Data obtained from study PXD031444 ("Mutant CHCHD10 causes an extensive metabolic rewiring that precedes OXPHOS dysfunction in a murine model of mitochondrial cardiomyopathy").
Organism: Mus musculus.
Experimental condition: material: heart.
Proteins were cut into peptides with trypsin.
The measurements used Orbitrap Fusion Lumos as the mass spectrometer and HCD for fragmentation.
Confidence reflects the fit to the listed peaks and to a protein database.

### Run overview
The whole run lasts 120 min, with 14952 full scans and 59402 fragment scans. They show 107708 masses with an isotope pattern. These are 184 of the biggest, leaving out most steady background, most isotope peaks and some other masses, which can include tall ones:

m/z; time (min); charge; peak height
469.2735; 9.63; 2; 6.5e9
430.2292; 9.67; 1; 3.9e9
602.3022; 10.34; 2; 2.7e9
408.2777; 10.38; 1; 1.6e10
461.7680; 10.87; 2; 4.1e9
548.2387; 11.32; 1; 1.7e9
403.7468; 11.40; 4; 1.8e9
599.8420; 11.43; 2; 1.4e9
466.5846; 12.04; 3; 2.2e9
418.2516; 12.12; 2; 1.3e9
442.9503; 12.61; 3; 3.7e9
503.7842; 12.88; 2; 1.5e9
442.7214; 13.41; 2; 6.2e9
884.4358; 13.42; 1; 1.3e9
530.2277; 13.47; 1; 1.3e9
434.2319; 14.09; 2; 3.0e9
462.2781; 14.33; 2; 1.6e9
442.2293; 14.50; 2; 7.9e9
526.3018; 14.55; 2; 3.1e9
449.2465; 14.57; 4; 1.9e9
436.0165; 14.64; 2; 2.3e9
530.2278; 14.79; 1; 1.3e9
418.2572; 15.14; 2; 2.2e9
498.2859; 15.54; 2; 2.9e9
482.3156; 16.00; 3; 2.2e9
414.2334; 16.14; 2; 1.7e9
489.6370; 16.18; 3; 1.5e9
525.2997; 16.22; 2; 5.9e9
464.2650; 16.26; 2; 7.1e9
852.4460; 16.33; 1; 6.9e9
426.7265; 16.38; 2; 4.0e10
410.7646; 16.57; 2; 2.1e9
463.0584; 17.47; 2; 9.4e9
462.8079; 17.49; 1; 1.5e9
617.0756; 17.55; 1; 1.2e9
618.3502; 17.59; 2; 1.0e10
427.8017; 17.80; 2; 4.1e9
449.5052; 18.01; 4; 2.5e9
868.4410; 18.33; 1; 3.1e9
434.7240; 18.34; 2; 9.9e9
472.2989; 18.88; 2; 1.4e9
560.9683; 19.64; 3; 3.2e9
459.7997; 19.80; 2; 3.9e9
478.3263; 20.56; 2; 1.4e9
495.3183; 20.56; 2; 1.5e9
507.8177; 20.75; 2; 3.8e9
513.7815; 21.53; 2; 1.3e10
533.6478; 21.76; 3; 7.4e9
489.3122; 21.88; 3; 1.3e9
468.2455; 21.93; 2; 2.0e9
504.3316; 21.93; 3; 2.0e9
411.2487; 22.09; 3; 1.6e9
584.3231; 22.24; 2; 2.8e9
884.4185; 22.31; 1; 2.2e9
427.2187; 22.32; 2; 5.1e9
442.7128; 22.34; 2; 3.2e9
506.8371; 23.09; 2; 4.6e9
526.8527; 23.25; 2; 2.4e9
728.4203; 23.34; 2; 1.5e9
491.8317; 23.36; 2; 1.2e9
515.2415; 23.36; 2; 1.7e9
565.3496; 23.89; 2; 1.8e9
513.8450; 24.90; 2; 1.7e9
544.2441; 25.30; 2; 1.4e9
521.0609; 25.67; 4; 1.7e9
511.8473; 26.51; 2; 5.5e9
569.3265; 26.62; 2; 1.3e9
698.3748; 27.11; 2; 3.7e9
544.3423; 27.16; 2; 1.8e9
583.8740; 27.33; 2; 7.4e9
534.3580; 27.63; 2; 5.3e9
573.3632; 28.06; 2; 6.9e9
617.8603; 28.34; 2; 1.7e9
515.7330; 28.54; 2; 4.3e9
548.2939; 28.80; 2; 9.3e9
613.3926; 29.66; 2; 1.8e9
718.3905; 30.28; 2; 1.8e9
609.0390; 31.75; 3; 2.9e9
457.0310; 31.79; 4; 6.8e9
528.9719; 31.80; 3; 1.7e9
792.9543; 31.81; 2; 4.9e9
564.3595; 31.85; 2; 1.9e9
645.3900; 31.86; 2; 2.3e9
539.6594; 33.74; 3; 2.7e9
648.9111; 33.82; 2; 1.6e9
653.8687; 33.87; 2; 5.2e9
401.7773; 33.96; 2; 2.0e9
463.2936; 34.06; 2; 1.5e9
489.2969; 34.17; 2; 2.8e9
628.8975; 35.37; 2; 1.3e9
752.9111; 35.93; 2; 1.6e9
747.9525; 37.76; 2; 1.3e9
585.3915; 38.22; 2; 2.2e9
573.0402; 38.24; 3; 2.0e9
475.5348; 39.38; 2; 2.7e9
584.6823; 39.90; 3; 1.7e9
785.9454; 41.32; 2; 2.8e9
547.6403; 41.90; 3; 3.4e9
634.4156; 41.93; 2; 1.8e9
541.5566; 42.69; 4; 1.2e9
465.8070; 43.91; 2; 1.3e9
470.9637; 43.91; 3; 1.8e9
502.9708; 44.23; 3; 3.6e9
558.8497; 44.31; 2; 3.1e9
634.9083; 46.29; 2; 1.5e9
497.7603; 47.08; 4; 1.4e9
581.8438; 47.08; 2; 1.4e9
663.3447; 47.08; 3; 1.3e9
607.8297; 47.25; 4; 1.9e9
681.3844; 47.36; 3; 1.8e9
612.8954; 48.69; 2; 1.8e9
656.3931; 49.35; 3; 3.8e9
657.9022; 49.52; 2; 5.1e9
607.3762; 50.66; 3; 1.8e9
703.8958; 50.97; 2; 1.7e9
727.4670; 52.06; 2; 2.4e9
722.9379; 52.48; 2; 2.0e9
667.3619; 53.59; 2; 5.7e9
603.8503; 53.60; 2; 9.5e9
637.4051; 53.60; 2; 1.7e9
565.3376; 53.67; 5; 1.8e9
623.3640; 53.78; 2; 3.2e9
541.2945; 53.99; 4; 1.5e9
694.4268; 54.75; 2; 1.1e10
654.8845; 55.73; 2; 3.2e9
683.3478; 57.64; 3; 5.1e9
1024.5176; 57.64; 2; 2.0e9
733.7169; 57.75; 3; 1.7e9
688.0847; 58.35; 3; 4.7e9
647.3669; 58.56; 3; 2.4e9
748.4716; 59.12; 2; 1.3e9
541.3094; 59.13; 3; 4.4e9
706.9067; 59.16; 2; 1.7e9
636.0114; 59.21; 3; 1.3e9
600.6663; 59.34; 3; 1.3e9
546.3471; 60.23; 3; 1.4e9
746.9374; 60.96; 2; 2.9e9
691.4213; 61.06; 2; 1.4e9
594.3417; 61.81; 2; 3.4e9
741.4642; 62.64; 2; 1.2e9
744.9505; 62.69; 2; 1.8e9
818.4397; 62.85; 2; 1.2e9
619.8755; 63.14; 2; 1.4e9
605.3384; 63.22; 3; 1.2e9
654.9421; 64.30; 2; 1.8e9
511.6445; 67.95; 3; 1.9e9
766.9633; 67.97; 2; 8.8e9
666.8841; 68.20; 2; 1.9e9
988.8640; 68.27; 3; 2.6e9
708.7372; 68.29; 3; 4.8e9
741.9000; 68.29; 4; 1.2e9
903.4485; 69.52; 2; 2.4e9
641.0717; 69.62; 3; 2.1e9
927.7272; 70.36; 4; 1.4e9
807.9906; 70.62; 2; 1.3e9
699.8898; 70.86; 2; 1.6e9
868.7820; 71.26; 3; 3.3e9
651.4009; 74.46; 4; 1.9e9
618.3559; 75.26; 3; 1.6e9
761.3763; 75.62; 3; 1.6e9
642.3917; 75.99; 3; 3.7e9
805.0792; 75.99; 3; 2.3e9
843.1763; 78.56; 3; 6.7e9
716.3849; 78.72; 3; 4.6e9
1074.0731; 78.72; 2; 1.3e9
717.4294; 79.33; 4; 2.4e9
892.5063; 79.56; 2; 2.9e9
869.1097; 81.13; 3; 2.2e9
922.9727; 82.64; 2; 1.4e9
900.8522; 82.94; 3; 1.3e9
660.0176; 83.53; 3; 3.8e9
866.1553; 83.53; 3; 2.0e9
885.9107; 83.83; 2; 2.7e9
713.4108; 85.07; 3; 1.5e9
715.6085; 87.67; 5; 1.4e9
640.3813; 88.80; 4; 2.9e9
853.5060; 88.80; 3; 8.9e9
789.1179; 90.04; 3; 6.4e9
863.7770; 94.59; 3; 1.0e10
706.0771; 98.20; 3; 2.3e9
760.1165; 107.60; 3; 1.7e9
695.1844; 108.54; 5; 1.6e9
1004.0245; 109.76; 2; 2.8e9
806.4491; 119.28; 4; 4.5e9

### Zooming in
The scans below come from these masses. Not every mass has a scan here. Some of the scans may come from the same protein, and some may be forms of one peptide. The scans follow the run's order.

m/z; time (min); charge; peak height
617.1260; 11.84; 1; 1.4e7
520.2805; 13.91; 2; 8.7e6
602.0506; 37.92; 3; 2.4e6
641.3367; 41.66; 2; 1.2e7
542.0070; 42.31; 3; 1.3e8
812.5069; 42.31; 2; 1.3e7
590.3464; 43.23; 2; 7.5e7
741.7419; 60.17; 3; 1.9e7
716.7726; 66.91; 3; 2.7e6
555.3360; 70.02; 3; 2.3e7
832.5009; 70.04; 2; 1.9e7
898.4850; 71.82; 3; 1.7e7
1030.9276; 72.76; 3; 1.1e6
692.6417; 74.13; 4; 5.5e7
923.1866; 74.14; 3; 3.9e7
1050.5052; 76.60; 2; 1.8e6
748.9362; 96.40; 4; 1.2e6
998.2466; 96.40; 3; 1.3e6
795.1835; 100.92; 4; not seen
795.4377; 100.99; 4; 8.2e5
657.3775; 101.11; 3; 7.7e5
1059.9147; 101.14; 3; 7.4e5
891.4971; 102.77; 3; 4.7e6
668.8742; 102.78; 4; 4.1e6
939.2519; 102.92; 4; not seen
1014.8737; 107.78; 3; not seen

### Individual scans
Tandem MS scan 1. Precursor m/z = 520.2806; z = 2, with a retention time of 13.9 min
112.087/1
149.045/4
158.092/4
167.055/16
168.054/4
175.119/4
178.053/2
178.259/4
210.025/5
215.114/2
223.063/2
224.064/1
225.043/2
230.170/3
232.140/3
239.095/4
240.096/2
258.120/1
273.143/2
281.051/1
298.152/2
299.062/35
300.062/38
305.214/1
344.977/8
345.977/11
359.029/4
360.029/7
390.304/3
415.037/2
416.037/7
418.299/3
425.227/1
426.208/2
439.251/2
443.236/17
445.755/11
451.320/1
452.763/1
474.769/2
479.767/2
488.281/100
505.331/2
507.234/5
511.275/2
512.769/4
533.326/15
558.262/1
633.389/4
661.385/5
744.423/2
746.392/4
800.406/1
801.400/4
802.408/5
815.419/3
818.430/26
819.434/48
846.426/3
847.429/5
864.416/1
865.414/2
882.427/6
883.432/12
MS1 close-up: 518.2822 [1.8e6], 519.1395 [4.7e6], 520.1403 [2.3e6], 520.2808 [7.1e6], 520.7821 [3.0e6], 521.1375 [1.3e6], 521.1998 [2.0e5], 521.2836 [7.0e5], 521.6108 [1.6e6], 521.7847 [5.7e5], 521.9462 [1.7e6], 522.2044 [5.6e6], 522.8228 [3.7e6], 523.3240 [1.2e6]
Peak annotations:
175.119: y1
232.140: y2
507.234: y5
418.299: b1
533.326: b2
158.092: y1-NH3
215.114: y2-NH3
443.236: y5-CH4SO
558.262: y6-CH4SO
744.423: b5-CH4SO
847.429: b6-H2O
390.304: a1
505.331: a2
488.281: precursor-CH4SO(2+)
511.275: precursor-H2O(2+)
112.087: R-NH3 immonium
305.214: intact tag
Putative peptide: [+304.2071]-LDM[+15.9949]GAGR
How sure: tentative, 45%
Other contenders: anything else (tentative, 55%)

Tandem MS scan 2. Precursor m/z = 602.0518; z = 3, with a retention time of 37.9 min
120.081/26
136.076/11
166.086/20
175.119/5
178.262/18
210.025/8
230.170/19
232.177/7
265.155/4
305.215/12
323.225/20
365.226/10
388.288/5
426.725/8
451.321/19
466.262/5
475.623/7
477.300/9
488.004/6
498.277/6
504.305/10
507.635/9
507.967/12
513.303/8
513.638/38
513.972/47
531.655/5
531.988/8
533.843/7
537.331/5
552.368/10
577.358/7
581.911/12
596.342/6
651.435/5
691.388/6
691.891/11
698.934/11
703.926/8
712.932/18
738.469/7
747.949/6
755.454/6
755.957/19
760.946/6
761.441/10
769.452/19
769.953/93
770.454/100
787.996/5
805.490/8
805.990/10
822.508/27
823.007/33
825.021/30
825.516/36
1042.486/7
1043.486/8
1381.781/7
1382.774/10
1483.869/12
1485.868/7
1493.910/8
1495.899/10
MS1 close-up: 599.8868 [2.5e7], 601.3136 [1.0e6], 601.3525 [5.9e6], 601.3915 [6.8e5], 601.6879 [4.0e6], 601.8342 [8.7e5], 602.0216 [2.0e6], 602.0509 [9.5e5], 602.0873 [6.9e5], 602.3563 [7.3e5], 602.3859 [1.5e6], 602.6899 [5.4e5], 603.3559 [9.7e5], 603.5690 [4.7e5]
Peak annotations:
451.321: y1
552.368: y2
651.435: y3
738.469: y4
477.300: b3(2+)
533.843: b4(2+)
577.358: b5(2+)
305.215: intact tag
Putative peptide: [+304.2071]-SK[+304.2071]ELSVTK[+304.2071]
How sure: fairly confident, 90%
Other contenders: none in contention

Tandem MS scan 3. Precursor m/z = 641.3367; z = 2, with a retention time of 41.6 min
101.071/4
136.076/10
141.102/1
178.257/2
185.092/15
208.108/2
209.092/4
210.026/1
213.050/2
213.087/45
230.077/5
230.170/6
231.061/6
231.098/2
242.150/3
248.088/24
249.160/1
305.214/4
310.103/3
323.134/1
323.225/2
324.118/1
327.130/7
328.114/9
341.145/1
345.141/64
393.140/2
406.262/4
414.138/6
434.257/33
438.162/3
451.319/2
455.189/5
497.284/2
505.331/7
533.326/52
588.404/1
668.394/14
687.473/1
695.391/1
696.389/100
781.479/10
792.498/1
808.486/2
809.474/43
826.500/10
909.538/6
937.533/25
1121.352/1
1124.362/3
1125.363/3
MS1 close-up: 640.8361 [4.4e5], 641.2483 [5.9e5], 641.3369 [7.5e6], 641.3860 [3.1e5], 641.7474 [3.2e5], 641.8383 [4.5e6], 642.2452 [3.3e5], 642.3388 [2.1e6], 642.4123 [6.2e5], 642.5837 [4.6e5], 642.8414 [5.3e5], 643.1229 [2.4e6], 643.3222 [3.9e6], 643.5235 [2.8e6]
Peak annotations:
248.088: y2
345.141: y3
434.257: b1
533.326: b2
696.389: b3
809.474: b4
937.533: b5
230.077: y2-H2O
231.061: y2-NH3
327.130: y3-H2O
328.114: y3-NH3
455.189: y4-H2O
406.262: a1
505.331: a2
668.394: a3
781.479: a4
909.538: a5
185.092: internal-PD-CO
213.087: internal-PD
242.150: internal-IQ
341.145: internal-QPD
101.071: Q immonium
136.076: Y immonium
305.214: intact tag
Putative peptide: [+304.2071]-Q[+0.9840]VYIQPDN
How sure: confident, 99%
Other contenders: none in contention

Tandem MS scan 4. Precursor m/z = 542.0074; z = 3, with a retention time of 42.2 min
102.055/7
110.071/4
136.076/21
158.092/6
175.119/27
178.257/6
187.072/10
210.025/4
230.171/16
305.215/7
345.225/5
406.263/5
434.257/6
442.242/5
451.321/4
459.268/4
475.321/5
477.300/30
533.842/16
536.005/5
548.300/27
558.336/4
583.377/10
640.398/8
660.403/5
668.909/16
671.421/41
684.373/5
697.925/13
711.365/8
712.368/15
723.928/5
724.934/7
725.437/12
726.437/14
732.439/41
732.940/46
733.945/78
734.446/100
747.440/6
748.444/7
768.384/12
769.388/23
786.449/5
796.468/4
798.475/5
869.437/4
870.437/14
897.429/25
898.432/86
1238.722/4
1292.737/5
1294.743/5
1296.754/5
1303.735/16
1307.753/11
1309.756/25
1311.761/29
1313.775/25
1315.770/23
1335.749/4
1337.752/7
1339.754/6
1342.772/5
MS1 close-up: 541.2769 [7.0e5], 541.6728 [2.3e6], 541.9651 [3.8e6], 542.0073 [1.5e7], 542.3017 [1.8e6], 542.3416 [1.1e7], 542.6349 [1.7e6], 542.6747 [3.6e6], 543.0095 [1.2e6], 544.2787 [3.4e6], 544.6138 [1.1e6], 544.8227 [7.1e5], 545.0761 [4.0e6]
Peak annotations:
175.119: y1
345.225: y3
459.268: y4
558.336: y5
671.421: y6
786.449: y7
406.263: b1
477.300: b3(2+)
533.842: b4(2+)
583.377: b5(2+)
640.398: b6(2+)
668.909: b7(2+)
158.092: y1-NH3
442.242: y4-NH3
536.005: precursor-H2O(3+)
305.215: intact tag
Putative peptide: [+304.2071]-TK[+304.2071]DIVNGLR
How sure: confident, 99%
Other contenders: none in contention

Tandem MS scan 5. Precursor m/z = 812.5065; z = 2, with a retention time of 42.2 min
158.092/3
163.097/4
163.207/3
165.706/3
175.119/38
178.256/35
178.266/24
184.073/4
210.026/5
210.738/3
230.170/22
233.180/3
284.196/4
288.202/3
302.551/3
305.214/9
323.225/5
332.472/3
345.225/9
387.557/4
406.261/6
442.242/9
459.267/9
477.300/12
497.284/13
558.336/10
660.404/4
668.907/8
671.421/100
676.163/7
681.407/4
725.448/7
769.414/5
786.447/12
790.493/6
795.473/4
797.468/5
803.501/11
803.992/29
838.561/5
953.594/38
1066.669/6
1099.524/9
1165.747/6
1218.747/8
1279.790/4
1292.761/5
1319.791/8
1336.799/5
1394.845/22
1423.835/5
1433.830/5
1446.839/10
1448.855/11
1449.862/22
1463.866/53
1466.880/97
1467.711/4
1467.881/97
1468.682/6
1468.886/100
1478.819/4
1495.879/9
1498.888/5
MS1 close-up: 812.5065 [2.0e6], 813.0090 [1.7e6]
The same neutral mass as scan 4, at another charge and at about the same time. Shared peaks include scan 4's b1, b7(2+), y1, y3, y4, y5, y6 and y7.
Peak annotations:
175.119: y1
288.202: y2
345.225: y3
459.267: y4
558.336: y5
671.421: y6
786.447: y7
1218.747: y8
406.261: b1
838.561: b2
953.594: b3
1066.669: b4
1165.747: b5
1279.790: b6
1336.799: b7
668.907: b7(2+)
725.448: b8(2+)
158.092: y1-NH3
442.242: y4-NH3
769.414: y7-NH3
1319.791: b7-NH3
803.501: precursor-H2O(2+)
803.992: precursor-NH3(2+)
305.214: intact tag
Putative peptide: [+304.2071]-TK[+304.2071]DIVNGLR
How sure: confident, 99%
Other contenders: none in contention

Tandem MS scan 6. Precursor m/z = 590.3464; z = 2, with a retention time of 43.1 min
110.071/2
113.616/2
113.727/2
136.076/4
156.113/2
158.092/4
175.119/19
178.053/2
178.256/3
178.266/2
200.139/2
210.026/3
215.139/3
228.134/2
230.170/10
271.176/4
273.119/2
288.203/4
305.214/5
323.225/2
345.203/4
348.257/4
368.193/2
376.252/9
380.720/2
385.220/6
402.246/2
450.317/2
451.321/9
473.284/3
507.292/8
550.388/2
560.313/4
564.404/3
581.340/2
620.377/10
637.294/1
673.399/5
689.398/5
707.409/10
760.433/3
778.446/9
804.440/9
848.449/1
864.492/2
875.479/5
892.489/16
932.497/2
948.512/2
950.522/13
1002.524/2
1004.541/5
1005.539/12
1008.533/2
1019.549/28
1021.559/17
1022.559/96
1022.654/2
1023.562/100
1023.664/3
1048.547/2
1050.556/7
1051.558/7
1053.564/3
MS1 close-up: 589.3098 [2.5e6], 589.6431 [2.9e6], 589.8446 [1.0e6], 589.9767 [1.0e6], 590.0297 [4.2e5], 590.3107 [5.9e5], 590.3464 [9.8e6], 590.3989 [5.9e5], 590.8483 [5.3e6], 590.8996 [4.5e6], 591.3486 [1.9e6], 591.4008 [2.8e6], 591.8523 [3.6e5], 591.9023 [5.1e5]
Peak annotations:
175.119: y1
288.203: y2
402.246: y3
473.284: y4
560.313: y5
673.399: y6
804.440: y7
376.252: b1
507.292: b2
620.377: b3
707.409: b4
778.446: b5
892.489: b6
158.092: y1-NH3
271.176: y2-NH3
385.220: y3-NH3
689.398: b4-H2O
760.433: b5-H2O
348.257: a1
864.492: a6
581.340: precursor-H2O(2+)
273.119: internal-SAN
305.214: intact tag
Putative peptide: [+304.2071]-AMLSANIR
How sure: confident, 99%
Other contenders: none in contention

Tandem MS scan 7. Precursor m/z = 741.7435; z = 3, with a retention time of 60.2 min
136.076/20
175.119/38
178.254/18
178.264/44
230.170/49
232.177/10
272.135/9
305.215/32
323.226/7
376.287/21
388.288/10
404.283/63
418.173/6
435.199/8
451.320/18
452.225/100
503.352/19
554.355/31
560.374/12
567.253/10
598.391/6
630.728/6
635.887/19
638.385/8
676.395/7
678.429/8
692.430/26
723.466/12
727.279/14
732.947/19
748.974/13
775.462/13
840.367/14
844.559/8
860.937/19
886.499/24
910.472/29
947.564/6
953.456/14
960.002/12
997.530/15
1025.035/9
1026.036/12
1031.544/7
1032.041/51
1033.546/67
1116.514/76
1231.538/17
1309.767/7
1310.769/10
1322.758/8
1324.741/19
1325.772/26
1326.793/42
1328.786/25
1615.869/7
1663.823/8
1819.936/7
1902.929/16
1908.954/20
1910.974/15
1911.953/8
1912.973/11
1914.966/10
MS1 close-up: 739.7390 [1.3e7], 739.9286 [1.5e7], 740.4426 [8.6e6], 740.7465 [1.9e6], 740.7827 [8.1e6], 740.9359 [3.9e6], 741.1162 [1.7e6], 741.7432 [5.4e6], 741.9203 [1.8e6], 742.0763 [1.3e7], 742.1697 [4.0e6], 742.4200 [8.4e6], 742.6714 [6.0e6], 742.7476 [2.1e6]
Peak annotations:
175.119: y1
452.225: y3
567.253: y4
727.279: y5
840.367: y6
953.456: y7
1116.514: y8
1231.538: y9
860.937: y11(2+)
1819.936: y12
910.472: y12(2+)
404.283: b1
503.352: b2
560.374: b3
554.355: b5(2+)
635.887: b6(2+)
692.430: b7(2+)
748.974: b8(2+)
886.499: b10(2+)
272.135: y2-NH3
435.199: y3-NH3
376.287: a1
136.076: Y immonium
305.215: intact tag
Putative peptide: [+304.2071]-VVGK[+304.2071]DYLLC[+57.0215]DYNR
How sure: confident, 99%
Other contenders: none in contention

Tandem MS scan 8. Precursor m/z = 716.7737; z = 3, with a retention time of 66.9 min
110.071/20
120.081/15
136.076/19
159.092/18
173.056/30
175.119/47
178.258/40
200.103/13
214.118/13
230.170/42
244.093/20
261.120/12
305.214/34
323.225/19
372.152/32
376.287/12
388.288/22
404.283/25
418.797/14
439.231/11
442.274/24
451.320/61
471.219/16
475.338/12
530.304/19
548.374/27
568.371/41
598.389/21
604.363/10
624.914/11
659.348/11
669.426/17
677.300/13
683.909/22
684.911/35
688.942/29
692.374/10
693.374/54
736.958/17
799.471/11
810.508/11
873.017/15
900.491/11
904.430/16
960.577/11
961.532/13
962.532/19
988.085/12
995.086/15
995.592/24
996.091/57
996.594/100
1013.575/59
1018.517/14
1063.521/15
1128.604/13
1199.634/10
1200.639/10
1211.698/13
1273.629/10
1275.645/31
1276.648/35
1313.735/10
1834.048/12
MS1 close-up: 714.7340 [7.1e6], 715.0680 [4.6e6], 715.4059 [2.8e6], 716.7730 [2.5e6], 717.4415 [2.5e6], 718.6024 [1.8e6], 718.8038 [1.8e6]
Peak annotations:
175.119: y1
530.304: y4
659.348: y5
900.491: y7
1013.575: y8
1128.604: y9
1199.634: y10
873.017: y12(2+)
404.283: b1
418.797: b2(2+)
475.338: b3(2+)
568.371: b5(2+)
624.914: b6(2+)
688.942: b7(2+)
376.287: a1
305.214: intact tag
1200.639: y10 iso1
Putative peptide: [+304.2071]-VK[+304.2071]LADIQIEQLNR
How sure: confident, 99%
Other contenders: none in contention

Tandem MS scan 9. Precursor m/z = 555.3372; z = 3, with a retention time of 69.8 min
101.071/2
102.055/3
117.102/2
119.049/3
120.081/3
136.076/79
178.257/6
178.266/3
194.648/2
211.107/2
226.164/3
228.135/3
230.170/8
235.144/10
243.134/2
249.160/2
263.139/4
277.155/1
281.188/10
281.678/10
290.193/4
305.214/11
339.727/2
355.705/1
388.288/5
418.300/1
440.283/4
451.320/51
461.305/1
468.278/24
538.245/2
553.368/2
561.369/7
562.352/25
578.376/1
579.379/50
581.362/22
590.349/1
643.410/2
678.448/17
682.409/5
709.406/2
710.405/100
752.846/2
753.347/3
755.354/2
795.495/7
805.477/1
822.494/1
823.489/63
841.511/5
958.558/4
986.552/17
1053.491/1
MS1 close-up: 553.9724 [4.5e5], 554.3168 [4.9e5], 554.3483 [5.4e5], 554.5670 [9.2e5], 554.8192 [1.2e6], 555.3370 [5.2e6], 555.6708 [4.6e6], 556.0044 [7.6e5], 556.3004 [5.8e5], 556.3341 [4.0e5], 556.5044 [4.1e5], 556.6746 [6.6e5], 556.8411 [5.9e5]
Peak annotations:
451.320: y1
226.164: y1(2+)
579.379: y2
290.193: y2(2+)
678.448: y3
339.727: y3(2+)
841.511: y4
468.278: b1
581.362: b2
710.405: b3
823.489: b4
986.552: b5
561.369: y2-H2O
562.352: y2-NH3
281.678: y2-NH3(2+)
590.349: y7-NH3(2+)
805.477: b4-H2O
440.283: a1
553.368: a2
682.409: a3
795.495: a4
958.558: a5
228.135: internal-VQ
235.144: internal-YV-CO
243.134: internal-IE
249.160: internal-IY-CO
263.139: internal-YV
277.155: internal-IY
101.071: Q immonium
102.055: E immonium
136.076: Y immonium
305.214: intact tag
Putative peptide: [+304.2071]-YIEIYVQK[+304.2071]
How sure: confident, 99%
Other contenders: none in contention

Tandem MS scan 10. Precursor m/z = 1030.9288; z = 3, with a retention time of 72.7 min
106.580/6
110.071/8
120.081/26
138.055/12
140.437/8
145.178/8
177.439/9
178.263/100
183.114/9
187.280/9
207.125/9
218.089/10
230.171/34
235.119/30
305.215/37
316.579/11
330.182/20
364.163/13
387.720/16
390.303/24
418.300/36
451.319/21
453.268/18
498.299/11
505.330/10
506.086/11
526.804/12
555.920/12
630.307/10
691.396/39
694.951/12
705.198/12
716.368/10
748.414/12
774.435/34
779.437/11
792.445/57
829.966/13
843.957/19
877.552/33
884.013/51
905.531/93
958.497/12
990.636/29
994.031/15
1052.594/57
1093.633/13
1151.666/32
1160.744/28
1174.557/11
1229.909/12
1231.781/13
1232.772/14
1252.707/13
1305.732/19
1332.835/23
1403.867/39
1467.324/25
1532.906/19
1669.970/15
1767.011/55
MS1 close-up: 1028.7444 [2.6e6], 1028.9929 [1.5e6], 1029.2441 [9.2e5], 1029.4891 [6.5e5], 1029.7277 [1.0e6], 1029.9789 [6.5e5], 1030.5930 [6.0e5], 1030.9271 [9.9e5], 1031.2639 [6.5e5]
Peak annotations:
451.319: y1
877.552: y5
990.636: y6
1160.744: y8
1231.781: y9
1332.835: y10
1403.867: y11
1532.906: y12
1669.970: y13
1767.011: y14
884.013: y14(2+)
418.300: b1
505.330: b2
691.396: b4
792.445: b5
905.531: b6
1052.594: b7
1151.666: b8
1252.707: b9
779.437: b12(2+)
843.957: b13(2+)
994.031: b17(2+)
774.435: b5-H2O
1305.732: b10-H2O
390.303: a1
207.125: internal-PH-CO
235.119: internal-PH
364.163: internal-PHE
110.071: H immonium
120.081: F immonium
305.215: intact tag
Putative peptide: [+304.2071]-ISGETIFVTAPHEATAGIIGVNRK[+304.2071] at M+1
How sure: confident, 99%
Other contenders: none in contention

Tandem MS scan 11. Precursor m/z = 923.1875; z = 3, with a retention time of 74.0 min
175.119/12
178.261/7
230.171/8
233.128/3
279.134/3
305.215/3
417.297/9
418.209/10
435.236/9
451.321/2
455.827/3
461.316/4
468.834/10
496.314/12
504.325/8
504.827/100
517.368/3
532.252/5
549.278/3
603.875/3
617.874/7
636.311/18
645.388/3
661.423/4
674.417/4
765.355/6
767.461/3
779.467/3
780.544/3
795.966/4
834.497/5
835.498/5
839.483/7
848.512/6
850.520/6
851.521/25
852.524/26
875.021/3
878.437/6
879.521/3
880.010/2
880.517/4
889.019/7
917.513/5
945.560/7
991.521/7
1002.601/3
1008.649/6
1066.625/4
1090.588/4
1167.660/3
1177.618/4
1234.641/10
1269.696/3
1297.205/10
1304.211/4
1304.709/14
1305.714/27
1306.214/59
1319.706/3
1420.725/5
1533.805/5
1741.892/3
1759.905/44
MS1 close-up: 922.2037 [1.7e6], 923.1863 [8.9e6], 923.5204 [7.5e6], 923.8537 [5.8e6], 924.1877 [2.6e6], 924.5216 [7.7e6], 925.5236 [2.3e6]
Peak annotations:
175.119: y1
435.236: y3
549.278: y4
636.311: y5
765.355: y6
878.437: y7
991.521: y8
1090.588: y9
1177.618: y10
1234.641: y11
1420.725: y12
1533.805: y13
1759.905: y15
461.316: b1
1008.649: b3
504.827: b3(2+)
617.874: b5(2+)
674.417: b6(2+)
767.461: b7(2+)
795.966: b8(2+)
839.483: b9(2+)
889.019: b10(2+)
945.560: b11(2+)
1066.625: b13(2+)
418.209: y3-NH3
532.252: y4-NH3
1741.892: y15-H2O
496.314: b3-NH3(2+)
880.010: b10-H2O(2+)
917.513: precursor-NH3(3+)
645.388: internal-K[+304.2071]DP
305.215: intact tag
880.517: b10-H2O(2+) iso1
Putative peptide: [+304.2071]-RK[+304.2071]DPELWGSVLLESNPYR
How sure: confident, 99%
Other contenders: none in contention

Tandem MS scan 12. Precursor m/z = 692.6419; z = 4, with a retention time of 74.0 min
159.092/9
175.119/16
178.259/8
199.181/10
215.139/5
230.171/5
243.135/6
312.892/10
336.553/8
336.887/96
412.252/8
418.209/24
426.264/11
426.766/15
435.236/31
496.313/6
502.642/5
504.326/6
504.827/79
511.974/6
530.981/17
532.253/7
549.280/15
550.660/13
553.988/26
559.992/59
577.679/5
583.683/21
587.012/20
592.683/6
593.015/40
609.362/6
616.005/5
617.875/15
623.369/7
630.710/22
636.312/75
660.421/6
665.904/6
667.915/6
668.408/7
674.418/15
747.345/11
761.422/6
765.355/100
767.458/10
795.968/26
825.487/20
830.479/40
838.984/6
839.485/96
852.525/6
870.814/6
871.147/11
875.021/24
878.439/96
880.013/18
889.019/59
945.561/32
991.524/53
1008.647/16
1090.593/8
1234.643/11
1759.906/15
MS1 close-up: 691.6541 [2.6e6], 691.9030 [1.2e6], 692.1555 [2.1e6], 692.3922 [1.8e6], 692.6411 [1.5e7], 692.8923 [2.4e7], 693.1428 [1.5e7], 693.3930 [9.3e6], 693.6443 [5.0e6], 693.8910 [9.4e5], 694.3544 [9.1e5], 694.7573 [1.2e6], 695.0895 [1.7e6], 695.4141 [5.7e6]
The same neutral mass as scan 11, at another charge and at about the same time. Shared peaks include that scan's y4, y5, y6, y7, y8, y9, y11 and y15.
Peak annotations:
175.119: y1
435.236: y3
549.280: y4
636.312: y5
765.355: y6
878.439: y7
991.524: y8
1090.593: y9
1234.643: y11
1759.906: y15
1008.647: b3
504.827: b3(2+)
336.887: b3(3+)
617.875: b5(2+)
412.252: b5(3+)
674.418: b6(2+)
767.458: b7(2+)
511.974: b7(3+)
795.968: b8(2+)
530.981: b8(3+)
839.485: b9(2+)
559.992: b9(3+)
889.019: b10(2+)
593.015: b10(3+)
945.561: b11(2+)
630.710: b11(3+)
668.408: b12(3+)
418.209: y3-NH3
532.253: y4-NH3
747.345: y6-H2O
496.313: b3-NH3(2+)
609.362: b5-NH3(2+)
665.904: b6-NH3(2+)
830.479: b9-H2O(2+)
880.013: b10-H2O(2+)
215.139: internal-EL-CO
243.135: internal-EL
159.092: W immonium
Putative peptide: [+304.2071]-RK[+304.2071]DPELWGSVLLESNPYR
How sure: confident, 99%
Other contenders: none in contention

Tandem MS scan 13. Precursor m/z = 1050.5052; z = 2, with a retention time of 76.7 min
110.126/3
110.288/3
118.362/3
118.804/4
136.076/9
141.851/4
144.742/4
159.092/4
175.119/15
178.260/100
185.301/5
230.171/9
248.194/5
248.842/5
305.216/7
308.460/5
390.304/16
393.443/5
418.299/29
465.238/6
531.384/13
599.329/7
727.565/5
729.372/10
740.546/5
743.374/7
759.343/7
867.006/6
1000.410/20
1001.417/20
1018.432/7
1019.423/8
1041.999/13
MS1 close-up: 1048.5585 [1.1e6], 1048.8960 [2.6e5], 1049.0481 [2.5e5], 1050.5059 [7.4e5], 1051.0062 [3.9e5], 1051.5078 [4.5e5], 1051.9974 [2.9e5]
Peak annotations: -
Putative peptide: none found

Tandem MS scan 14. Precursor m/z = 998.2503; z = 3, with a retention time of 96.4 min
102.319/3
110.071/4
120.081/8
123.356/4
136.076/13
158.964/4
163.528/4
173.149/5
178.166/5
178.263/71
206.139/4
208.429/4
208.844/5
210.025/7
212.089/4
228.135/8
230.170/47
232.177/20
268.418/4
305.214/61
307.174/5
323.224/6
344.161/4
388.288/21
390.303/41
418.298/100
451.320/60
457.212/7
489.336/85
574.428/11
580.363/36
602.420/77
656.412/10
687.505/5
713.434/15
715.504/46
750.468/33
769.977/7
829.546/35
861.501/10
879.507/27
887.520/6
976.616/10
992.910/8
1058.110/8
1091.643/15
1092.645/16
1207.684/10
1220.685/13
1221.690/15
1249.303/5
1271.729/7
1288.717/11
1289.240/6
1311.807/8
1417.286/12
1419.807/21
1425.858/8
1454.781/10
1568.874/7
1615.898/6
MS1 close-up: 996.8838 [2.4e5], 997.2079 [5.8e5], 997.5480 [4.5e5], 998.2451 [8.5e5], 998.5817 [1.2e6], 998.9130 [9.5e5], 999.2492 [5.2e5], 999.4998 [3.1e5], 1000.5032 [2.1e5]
Peak annotations:
451.320: y1
580.363: y2
750.468: y4
879.507: y5
1311.807: y6
656.412: y6(2+)
1425.858: y7
713.434: y7(2+)
769.977: y8(2+)
418.298: b1
489.336: b2
602.420: b3
715.504: b4
829.546: b5
976.616: b6
1091.643: b7
1220.685: b8
1454.781: b10
861.501: y5-H2O
390.303: a1
574.428: a3
687.505: a4
228.135: internal-LN
120.081: F immonium
136.076: Y immonium
305.214: intact tag
1092.645: b7 iso1
1221.690: b8 iso1
Putative peptide: [+304.2071]-IAILNFDEYALNK[+304.2071]EGIEK[+304.2071]
How sure: confident, 99%
Other contenders: none in contention

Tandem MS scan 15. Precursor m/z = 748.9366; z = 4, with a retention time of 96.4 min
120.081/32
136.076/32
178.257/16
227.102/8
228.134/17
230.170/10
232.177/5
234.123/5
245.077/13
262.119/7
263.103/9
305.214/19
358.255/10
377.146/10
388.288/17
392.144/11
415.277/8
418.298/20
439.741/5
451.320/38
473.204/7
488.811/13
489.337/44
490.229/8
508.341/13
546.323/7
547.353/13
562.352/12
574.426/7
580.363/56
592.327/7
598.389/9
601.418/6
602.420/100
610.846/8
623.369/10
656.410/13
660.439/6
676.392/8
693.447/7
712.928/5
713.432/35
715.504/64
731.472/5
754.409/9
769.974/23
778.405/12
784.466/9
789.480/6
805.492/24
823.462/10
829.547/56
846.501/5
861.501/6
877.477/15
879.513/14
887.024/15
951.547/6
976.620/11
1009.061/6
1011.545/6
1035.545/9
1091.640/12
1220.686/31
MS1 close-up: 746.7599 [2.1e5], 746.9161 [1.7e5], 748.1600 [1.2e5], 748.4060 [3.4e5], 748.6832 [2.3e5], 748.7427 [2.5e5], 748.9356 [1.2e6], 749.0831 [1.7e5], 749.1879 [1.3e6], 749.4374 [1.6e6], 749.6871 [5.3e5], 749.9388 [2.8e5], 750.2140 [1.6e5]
Same neutral mass as scan 14, at another charge and at about the same time. Recurring here: that scan's b7, b8, y1, y2, y5, y6(2+), y7(2+) and y8(2+).
Peak annotations:
451.320: y1
580.363: y2
693.447: y3
879.513: y5
656.410: y6(2+)
713.432: y7(2+)
769.974: y8(2+)
805.492: y9(2+)
887.024: y10(2+)
951.547: y11(2+)
1009.061: y12(2+)
418.298: b1
489.337: b2
602.420: b3
715.504: b4
829.547: b5
976.620: b6
1091.640: b7
1220.686: b8
562.352: y2-H2O
861.501: y5-H2O
574.426: a3
228.134: internal-LN
234.123: internal-NF-CO
245.077: internal-DE
262.119: internal-NF
263.103: internal-FD
377.146: internal-NFD
392.144: internal-FDE
490.229: internal-LNFD
547.353: internal-NK[+304.2071]
660.439: internal-LNK[+304.2071]
676.392: internal-NK[+304.2071]E
731.472: internal-ALNK[+304.2071]
789.480: internal-LNK[+304.2071]E
120.081: F immonium
136.076: Y immonium
305.214: intact tag
Putative peptide: [+304.2071]-IAILNFDEYALNK[+304.2071]EGIEK[+304.2071]
How sure: confident, 99%
Other contenders: none in contention
Probable second peptide in the scan: [+304.2071]-ASEWVQQVSGLMDGK[+304.2071] [z=3] - y2 508.341, b3 592.327, y3 623.369, y4 754.409, b4 778.405, b5 877.477, y7 1011.545

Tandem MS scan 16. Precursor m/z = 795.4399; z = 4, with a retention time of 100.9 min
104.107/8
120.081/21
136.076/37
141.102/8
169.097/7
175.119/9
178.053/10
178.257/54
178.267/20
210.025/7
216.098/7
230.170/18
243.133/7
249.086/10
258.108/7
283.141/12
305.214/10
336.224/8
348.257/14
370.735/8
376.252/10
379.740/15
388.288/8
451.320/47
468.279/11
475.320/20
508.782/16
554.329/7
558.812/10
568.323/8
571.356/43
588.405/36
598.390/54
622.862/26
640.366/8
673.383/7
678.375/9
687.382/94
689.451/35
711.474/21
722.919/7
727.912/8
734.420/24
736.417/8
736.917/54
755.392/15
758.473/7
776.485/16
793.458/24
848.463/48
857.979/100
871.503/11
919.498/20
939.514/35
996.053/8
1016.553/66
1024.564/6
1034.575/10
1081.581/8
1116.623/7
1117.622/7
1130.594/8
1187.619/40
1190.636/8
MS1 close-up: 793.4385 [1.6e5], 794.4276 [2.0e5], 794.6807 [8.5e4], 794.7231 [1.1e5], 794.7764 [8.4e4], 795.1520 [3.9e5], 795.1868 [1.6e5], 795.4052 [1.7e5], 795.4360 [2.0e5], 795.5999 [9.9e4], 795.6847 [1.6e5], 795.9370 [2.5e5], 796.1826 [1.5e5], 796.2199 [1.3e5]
Peak annotations:
175.119: y1
571.356: y5
734.420: y6
848.463: y7
919.498: y8
1016.553: y9
508.782: y9(2+)
1130.594: y10
1187.619: y11
468.279: b1
640.366: b3
755.392: b4
622.862: b6(2+)
687.382: b7(2+)
736.917: b8(2+)
793.458: b9(2+)
857.979: b10(2+)
939.514: b11(2+)
996.053: b12(2+)
1024.564: b13(2+)
1081.581: b14(2+)
554.329: y5-NH3
678.375: b7-H2O(2+)
727.912: b8-H2O(2+)
141.102: internal-PA-CO
169.097: internal-PA
243.133: internal-LE
283.141: internal-NPA
136.076: Y immonium
305.214: intact tag
Putative peptide: [+304.2071]-YTADGK[+304.2071]EVLEYLGNPANYPVSIR at M+1
How sure: fairly confident, 90%
Other contenders: none in contention

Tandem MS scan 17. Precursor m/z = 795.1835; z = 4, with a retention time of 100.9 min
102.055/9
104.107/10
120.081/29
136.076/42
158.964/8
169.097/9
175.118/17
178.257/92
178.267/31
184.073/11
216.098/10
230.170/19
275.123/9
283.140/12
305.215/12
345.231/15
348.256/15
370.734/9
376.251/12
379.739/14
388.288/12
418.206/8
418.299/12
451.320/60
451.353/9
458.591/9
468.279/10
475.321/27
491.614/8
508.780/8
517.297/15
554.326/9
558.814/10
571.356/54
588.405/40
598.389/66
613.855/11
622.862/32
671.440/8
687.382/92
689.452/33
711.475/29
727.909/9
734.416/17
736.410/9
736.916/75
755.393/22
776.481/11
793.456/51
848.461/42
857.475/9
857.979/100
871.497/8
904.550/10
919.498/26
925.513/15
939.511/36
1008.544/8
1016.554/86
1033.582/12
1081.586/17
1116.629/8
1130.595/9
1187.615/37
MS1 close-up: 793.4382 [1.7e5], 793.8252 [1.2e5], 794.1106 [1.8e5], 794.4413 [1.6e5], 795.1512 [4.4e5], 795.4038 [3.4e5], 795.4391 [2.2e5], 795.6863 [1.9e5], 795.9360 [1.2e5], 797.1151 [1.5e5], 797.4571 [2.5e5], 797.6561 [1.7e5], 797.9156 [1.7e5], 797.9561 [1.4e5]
Peak annotations:
175.118: y1
571.356: y5
734.416: y6
848.461: y7
919.498: y8
1016.554: y9
508.780: y9(2+)
1130.595: y10
1187.615: y11
468.279: b1
755.393: b4
622.862: b6(2+)
687.382: b7(2+)
736.916: b8(2+)
793.456: b9(2+)
857.979: b10(2+)
939.511: b11(2+)
1081.586: b14(2+)
554.326: y5-NH3
613.855: b6-H2O(2+)
727.909: b8-H2O(2+)
169.097: internal-PA
283.140: internal-NPA
102.055: E immonium
136.076: Y immonium
305.215: intact tag
Putative peptide: [+304.2071]-YTADGK[+304.2071]EVLEYLGNPANYPVSIR
How sure: confident, 99%
Other contenders: none in contention

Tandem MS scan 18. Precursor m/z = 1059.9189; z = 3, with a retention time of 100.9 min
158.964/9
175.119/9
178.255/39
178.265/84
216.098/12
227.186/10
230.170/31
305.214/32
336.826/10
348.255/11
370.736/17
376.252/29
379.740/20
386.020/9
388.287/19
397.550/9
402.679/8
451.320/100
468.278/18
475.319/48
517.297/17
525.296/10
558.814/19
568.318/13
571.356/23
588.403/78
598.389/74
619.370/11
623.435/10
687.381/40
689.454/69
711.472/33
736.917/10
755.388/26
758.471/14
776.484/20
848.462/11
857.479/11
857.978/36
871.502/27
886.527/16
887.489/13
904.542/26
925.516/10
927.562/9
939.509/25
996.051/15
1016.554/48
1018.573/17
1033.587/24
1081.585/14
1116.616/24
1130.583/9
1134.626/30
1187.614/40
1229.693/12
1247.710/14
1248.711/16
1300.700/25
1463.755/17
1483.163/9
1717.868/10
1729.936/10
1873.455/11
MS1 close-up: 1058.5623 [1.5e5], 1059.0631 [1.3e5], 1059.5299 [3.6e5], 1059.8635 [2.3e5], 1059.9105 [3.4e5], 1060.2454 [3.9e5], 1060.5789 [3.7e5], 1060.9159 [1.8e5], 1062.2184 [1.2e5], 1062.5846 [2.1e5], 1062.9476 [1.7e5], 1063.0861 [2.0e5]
The same neutral mass as scan 17, at another charge and at about the same time. The peaks in common include scan 17's b10(2+), b11(2+), b14(2+), y1, y5, y7, y9 and y11.
Peak annotations:
175.119: y1
571.356: y5
848.462: y7
1016.554: y9
1187.614: y11
1300.700: y12
1463.755: y13
468.278: b1
755.388: b4
687.381: b7(2+)
736.917: b8(2+)
857.978: b10(2+)
939.509: b11(2+)
996.051: b12(2+)
1081.585: b14(2+)
619.370: internal-GK[+304.2071]E
305.214: intact tag
Putative peptide: [+304.2071]-YTADGK[+304.2071]EVLEYLGNPANYPVSIR
How sure: fairly confident, 90%
Other contenders: none in contention

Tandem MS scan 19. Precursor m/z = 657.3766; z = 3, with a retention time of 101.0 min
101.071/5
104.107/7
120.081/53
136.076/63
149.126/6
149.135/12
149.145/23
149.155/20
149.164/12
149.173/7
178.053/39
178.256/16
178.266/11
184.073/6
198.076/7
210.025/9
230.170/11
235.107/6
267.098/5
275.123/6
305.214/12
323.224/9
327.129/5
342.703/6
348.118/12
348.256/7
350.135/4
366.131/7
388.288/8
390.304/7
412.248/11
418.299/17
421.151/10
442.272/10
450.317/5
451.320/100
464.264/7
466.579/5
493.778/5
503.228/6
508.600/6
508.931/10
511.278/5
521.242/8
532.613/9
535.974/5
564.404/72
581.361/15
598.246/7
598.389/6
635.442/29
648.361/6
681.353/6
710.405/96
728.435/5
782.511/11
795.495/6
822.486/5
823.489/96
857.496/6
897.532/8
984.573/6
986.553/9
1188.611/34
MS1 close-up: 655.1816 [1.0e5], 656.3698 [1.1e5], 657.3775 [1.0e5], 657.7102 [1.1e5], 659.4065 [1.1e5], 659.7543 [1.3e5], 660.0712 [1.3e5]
Peak annotations:
451.320: y1
564.404: y2
635.442: y3
782.511: y4
897.532: y5
984.573: y6
418.299: b1
581.361: b2
710.405: b3
823.489: b4
986.553: b5
1188.611: b7
390.304: a1
795.495: a4
348.118: internal-YSD-H2O
350.135: internal-SDF
366.131: internal-YSD
120.081: F immonium
136.076: Y immonium
305.214: intact tag
Putative peptide: [+304.2071]-IYEIYSDFALK[+304.2071]
How sure: confident, 99%
Other contenders: none in contention

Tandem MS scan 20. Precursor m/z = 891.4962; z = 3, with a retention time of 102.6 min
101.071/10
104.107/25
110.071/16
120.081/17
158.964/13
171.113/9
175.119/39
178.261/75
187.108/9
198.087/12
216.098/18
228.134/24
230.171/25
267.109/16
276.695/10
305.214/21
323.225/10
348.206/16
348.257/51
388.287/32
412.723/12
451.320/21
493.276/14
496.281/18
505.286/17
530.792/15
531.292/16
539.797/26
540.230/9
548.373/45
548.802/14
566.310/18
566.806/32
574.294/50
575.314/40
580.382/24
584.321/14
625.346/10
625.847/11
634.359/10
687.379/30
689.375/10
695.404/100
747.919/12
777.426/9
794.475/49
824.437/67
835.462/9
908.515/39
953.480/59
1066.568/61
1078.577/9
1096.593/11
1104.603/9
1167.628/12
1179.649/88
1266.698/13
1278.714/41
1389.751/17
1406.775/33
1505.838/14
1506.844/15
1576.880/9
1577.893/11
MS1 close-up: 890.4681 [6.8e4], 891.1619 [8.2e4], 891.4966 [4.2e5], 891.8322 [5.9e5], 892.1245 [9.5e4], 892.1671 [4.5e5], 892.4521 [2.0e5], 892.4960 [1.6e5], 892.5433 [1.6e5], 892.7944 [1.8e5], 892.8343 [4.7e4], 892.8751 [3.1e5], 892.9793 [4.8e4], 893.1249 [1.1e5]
Peak annotations:
175.119: y1
574.294: y5
687.379: y6
824.437: y7
412.723: y7(2+)
953.480: y8
1066.568: y9
1179.649: y10
1278.714: y11
1406.775: y12
1505.838: y13
1576.880: y14
580.382: b2
695.404: b3
348.206: b3(2+)
794.475: b4
908.515: b5
505.286: b6(2+)
1096.593: b7
548.802: b7(2+)
1167.628: b8
584.321: b8(2+)
1266.698: b9
1389.751: y12-NH3
496.281: b6-H2O(2+)
1078.577: b7-H2O
539.797: b7-H2O(2+)
575.314: b8-H2O(2+)
625.346: b9-NH3(2+)
689.375: b10-NH3(2+)
171.113: internal-AV
198.087: internal-NT-H2O
216.098: internal-NT
228.134: internal-VQ
267.109: internal-EH
493.276: internal-LIEH
101.071: Q immonium
110.071: H immonium
120.081: F immonium
305.214: intact tag
625.847: b9-NH3(2+) iso1
1506.844: y13 iso1
1577.893: y14 iso1
Putative peptide: K[+304.2071]FDVNTSAVQVLIEHIGNLDR
How sure: confident, 98%
Other contenders: none in contention

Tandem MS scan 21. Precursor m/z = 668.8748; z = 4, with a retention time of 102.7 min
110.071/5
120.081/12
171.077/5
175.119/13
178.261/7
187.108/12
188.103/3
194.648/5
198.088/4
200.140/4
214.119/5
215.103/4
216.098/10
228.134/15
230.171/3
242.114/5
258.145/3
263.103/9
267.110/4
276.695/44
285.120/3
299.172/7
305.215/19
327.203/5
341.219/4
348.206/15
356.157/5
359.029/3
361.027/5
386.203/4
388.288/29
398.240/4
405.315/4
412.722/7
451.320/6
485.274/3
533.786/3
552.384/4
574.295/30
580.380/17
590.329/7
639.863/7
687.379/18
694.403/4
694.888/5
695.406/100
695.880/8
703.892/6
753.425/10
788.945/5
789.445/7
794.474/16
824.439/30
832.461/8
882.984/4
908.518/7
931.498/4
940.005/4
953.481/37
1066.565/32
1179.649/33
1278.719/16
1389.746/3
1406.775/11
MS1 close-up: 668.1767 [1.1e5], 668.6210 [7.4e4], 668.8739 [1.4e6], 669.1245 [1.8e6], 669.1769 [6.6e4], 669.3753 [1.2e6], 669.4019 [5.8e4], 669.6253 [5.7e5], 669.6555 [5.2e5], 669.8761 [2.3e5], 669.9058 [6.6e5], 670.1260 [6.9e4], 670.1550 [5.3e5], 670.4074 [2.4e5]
Same neutral mass as scan 20, at another charge and at about the same time. Recurring here: that scan's y6, y7, y7(2+), y8, y9, y10, y11 and y12.
Peak annotations:
175.119: y1
574.295: y5
687.379: y6
824.439: y7
412.722: y7(2+)
953.481: y8
1066.565: y9
533.786: y9(2+)
1179.649: y10
590.329: y10(2+)
1278.719: y11
639.863: y11(2+)
1406.775: y12
703.892: y12(2+)
753.425: y13(2+)
788.945: y14(2+)
832.461: y15(2+)
882.984: y16(2+)
940.005: y17(2+)
580.380: b2
695.406: b3
348.206: b3(2+)
794.474: b4
908.518: b5
386.203: y3-NH3
1389.746: y12-NH3
694.888: y12-H2O(2+)
931.498: y17-NH3(2+)
405.315: a1
552.384: a2
187.108: internal-DV-CO
188.103: internal-NT-CO
198.088: internal-NT-H2O
200.140: internal-VQ-CO
214.119: internal-VN
215.103: internal-DV
216.098: internal-NT
228.134: internal-VQ
258.145: internal-SAV
263.103: internal-FD
267.110: internal-EH
299.172: internal-AVQ
327.203: internal-VQV
341.219: internal-QVL
398.240: internal-AVQV
110.071: H immonium
120.081: F immonium
305.215: intact tag
789.445: y14(2+) iso1
Putative peptide: K[+304.2071]FDVNTSAVQVLIEHIGNLDR
How sure: confident, 99%
Other contenders: none in contention

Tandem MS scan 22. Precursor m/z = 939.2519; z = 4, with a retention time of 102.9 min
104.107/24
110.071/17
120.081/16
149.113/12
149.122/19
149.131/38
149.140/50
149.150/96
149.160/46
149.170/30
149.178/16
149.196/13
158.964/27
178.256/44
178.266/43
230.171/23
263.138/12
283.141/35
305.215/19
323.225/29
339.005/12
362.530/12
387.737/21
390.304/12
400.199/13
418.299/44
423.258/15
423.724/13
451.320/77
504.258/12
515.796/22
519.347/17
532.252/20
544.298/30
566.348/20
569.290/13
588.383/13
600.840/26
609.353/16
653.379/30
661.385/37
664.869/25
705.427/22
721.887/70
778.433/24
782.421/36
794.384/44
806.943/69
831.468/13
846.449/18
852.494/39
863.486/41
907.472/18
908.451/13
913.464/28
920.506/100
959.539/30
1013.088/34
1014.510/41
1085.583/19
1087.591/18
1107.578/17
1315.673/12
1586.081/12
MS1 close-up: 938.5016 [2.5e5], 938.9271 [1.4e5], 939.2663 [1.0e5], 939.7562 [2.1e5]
Peak annotations:
451.320: y1
566.348: y2
653.379: y3
782.421: y4
913.464: y5
1014.510: y6
1315.673: y9
846.449: b4
423.724: b4(2+)
1087.591: b6
544.298: b6(2+)
600.840: b7(2+)
664.869: b8(2+)
721.887: b9(2+)
778.433: b10(2+)
806.943: b11(2+)
863.486: b12(2+)
920.506: b13(2+)
283.141: internal-NPA
110.071: H immonium
120.081: F immonium
305.215: intact tag
Putative peptide: [+304.2071]-FQEHLQLQNLGINPANIGFSTLTMESDK[+304.2071]
How sure: confident, 99%
Other contenders: none in contention

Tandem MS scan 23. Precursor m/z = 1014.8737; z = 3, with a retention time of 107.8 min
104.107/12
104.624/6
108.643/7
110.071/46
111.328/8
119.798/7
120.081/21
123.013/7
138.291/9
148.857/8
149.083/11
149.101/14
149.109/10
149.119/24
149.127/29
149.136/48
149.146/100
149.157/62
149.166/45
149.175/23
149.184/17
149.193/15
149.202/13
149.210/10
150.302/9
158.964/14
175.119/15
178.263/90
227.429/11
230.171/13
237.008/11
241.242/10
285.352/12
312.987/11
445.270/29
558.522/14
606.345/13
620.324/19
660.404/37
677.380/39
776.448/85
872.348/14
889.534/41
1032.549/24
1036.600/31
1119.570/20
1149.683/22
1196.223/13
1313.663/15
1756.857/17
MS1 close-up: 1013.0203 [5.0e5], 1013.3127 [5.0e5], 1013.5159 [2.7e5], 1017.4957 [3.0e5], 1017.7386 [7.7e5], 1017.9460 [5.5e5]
Peak annotations:
175.119: y1
660.404: y6
1032.549: y9
1313.663: y12
1756.857: y17
606.345: b3
677.380: b4
776.448: b5
889.534: b6
1036.600: b7
1149.683: b8
110.071: H immonium
120.081: F immonium
Putative peptide: [+304.2071]-ETAAVIFLHGLGDTGHSWADALSTIR
How sure: fairly confident, 90%
Other contenders: none in contention

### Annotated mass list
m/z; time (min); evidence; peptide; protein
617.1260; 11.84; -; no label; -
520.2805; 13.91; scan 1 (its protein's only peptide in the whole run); [+304.2071]-LDM[+15.9949]GAGR (only a guess); Slc4a9, if the peptide is right (rests on one peptide)
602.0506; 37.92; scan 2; [+304.2071]-SK[+304.2071]ELSVTK[+304.2071]; Fhod3
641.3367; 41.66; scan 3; [+304.2071]-Q[+0.9840]VYIQPDN; Capzb
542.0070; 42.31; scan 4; [+304.2071]-TK[+304.2071]DIVNGLR; Capzb
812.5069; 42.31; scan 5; [+304.2071]-TK[+304.2071]DIVNGLR; Capzb
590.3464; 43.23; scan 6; [+304.2071]-AMLSANIR; Cltc
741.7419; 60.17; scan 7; [+304.2071]-VVGK[+304.2071]DYLLC[+57.0215]DYNR; Capzb
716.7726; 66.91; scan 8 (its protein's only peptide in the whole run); [+304.2071]-VK[+304.2071]LADIQIEQLNR; Pfdn1 (rests on one peptide)
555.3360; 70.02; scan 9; [+304.2071]-YIEIYVQK[+304.2071]; Cltc
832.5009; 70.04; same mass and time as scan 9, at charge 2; [+304.2071]-YIEIYVQK[+304.2071]; Cltc
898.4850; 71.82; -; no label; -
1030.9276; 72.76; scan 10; [+304.2071]-ISGETIFVTAPHEATAGIIGVNRK[+304.2071] at M+1; Cltc
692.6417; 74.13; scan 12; [+304.2071]-RK[+304.2071]DPELWGSVLLESNPYR; Cltc
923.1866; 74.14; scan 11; [+304.2071]-RK[+304.2071]DPELWGSVLLESNPYR; Cltc
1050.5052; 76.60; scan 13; no label; -
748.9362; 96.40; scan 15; [+304.2071]-IAILNFDEYALNK[+304.2071]EGIEK[+304.2071]; Fhod3
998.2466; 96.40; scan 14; [+304.2071]-IAILNFDEYALNK[+304.2071]EGIEK[+304.2071]; Fhod3
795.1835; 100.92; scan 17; [+304.2071]-YTADGK[+304.2071]EVLEYLGNPANYPVSIR; Trappc4
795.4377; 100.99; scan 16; [+304.2071]-YTADGK[+304.2071]EVLEYLGNPANYPVSIR at M+1; Trappc4
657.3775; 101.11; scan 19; [+304.2071]-IYEIYSDFALK[+304.2071]; Trappc4
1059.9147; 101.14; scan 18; [+304.2071]-YTADGK[+304.2071]EVLEYLGNPANYPVSIR; Trappc4
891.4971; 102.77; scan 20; K[+304.2071]FDVNTSAVQVLIEHIGNLDR; Cltc
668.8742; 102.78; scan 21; K[+304.2071]FDVNTSAVQVLIEHIGNLDR; Cltc
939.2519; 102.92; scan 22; [+304.2071]-FQEHLQLQNLGINPANIGFSTLTMESDK[+304.2071]; Cltc
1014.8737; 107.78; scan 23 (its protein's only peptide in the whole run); [+304.2071]-ETAAVIFLHGLGDTGHSWADALSTIR; Lypla2 (rests on one peptide)

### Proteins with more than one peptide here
- Scans 2, 14 and 15: 2 peptides of FH1/FH2 domain-containing protein 3 (Fhod3, Q76LL6). These scans cover residues 1096-1103 and 1140-1157 of its 1578 residues.
- Scans 3, 4, 5 and 7: 3 peptides of F-actin-capping protein subunit beta (Capzb, P47757). These scans cover residues 54-66, 236-244 and 270-277 of its 277 residues.
- Scans 6, 9, 10, 11, 12, 20, 21 and 22: 6 peptides of Clathrin heavy chain 1 (Cltc, Q68FD5). These scans cover residues 9-36, 298-321, 669-676, 799-806, 950-967 and 1074-1094 of its 1675 residues.
- Scans 16, 17, 18 and 19: 2 peptides of Trafficking protein particle complex subunit 4 (Trappc4, Q9ES56). These scans cover residues 75-97 and 173-183 of its 219 residues.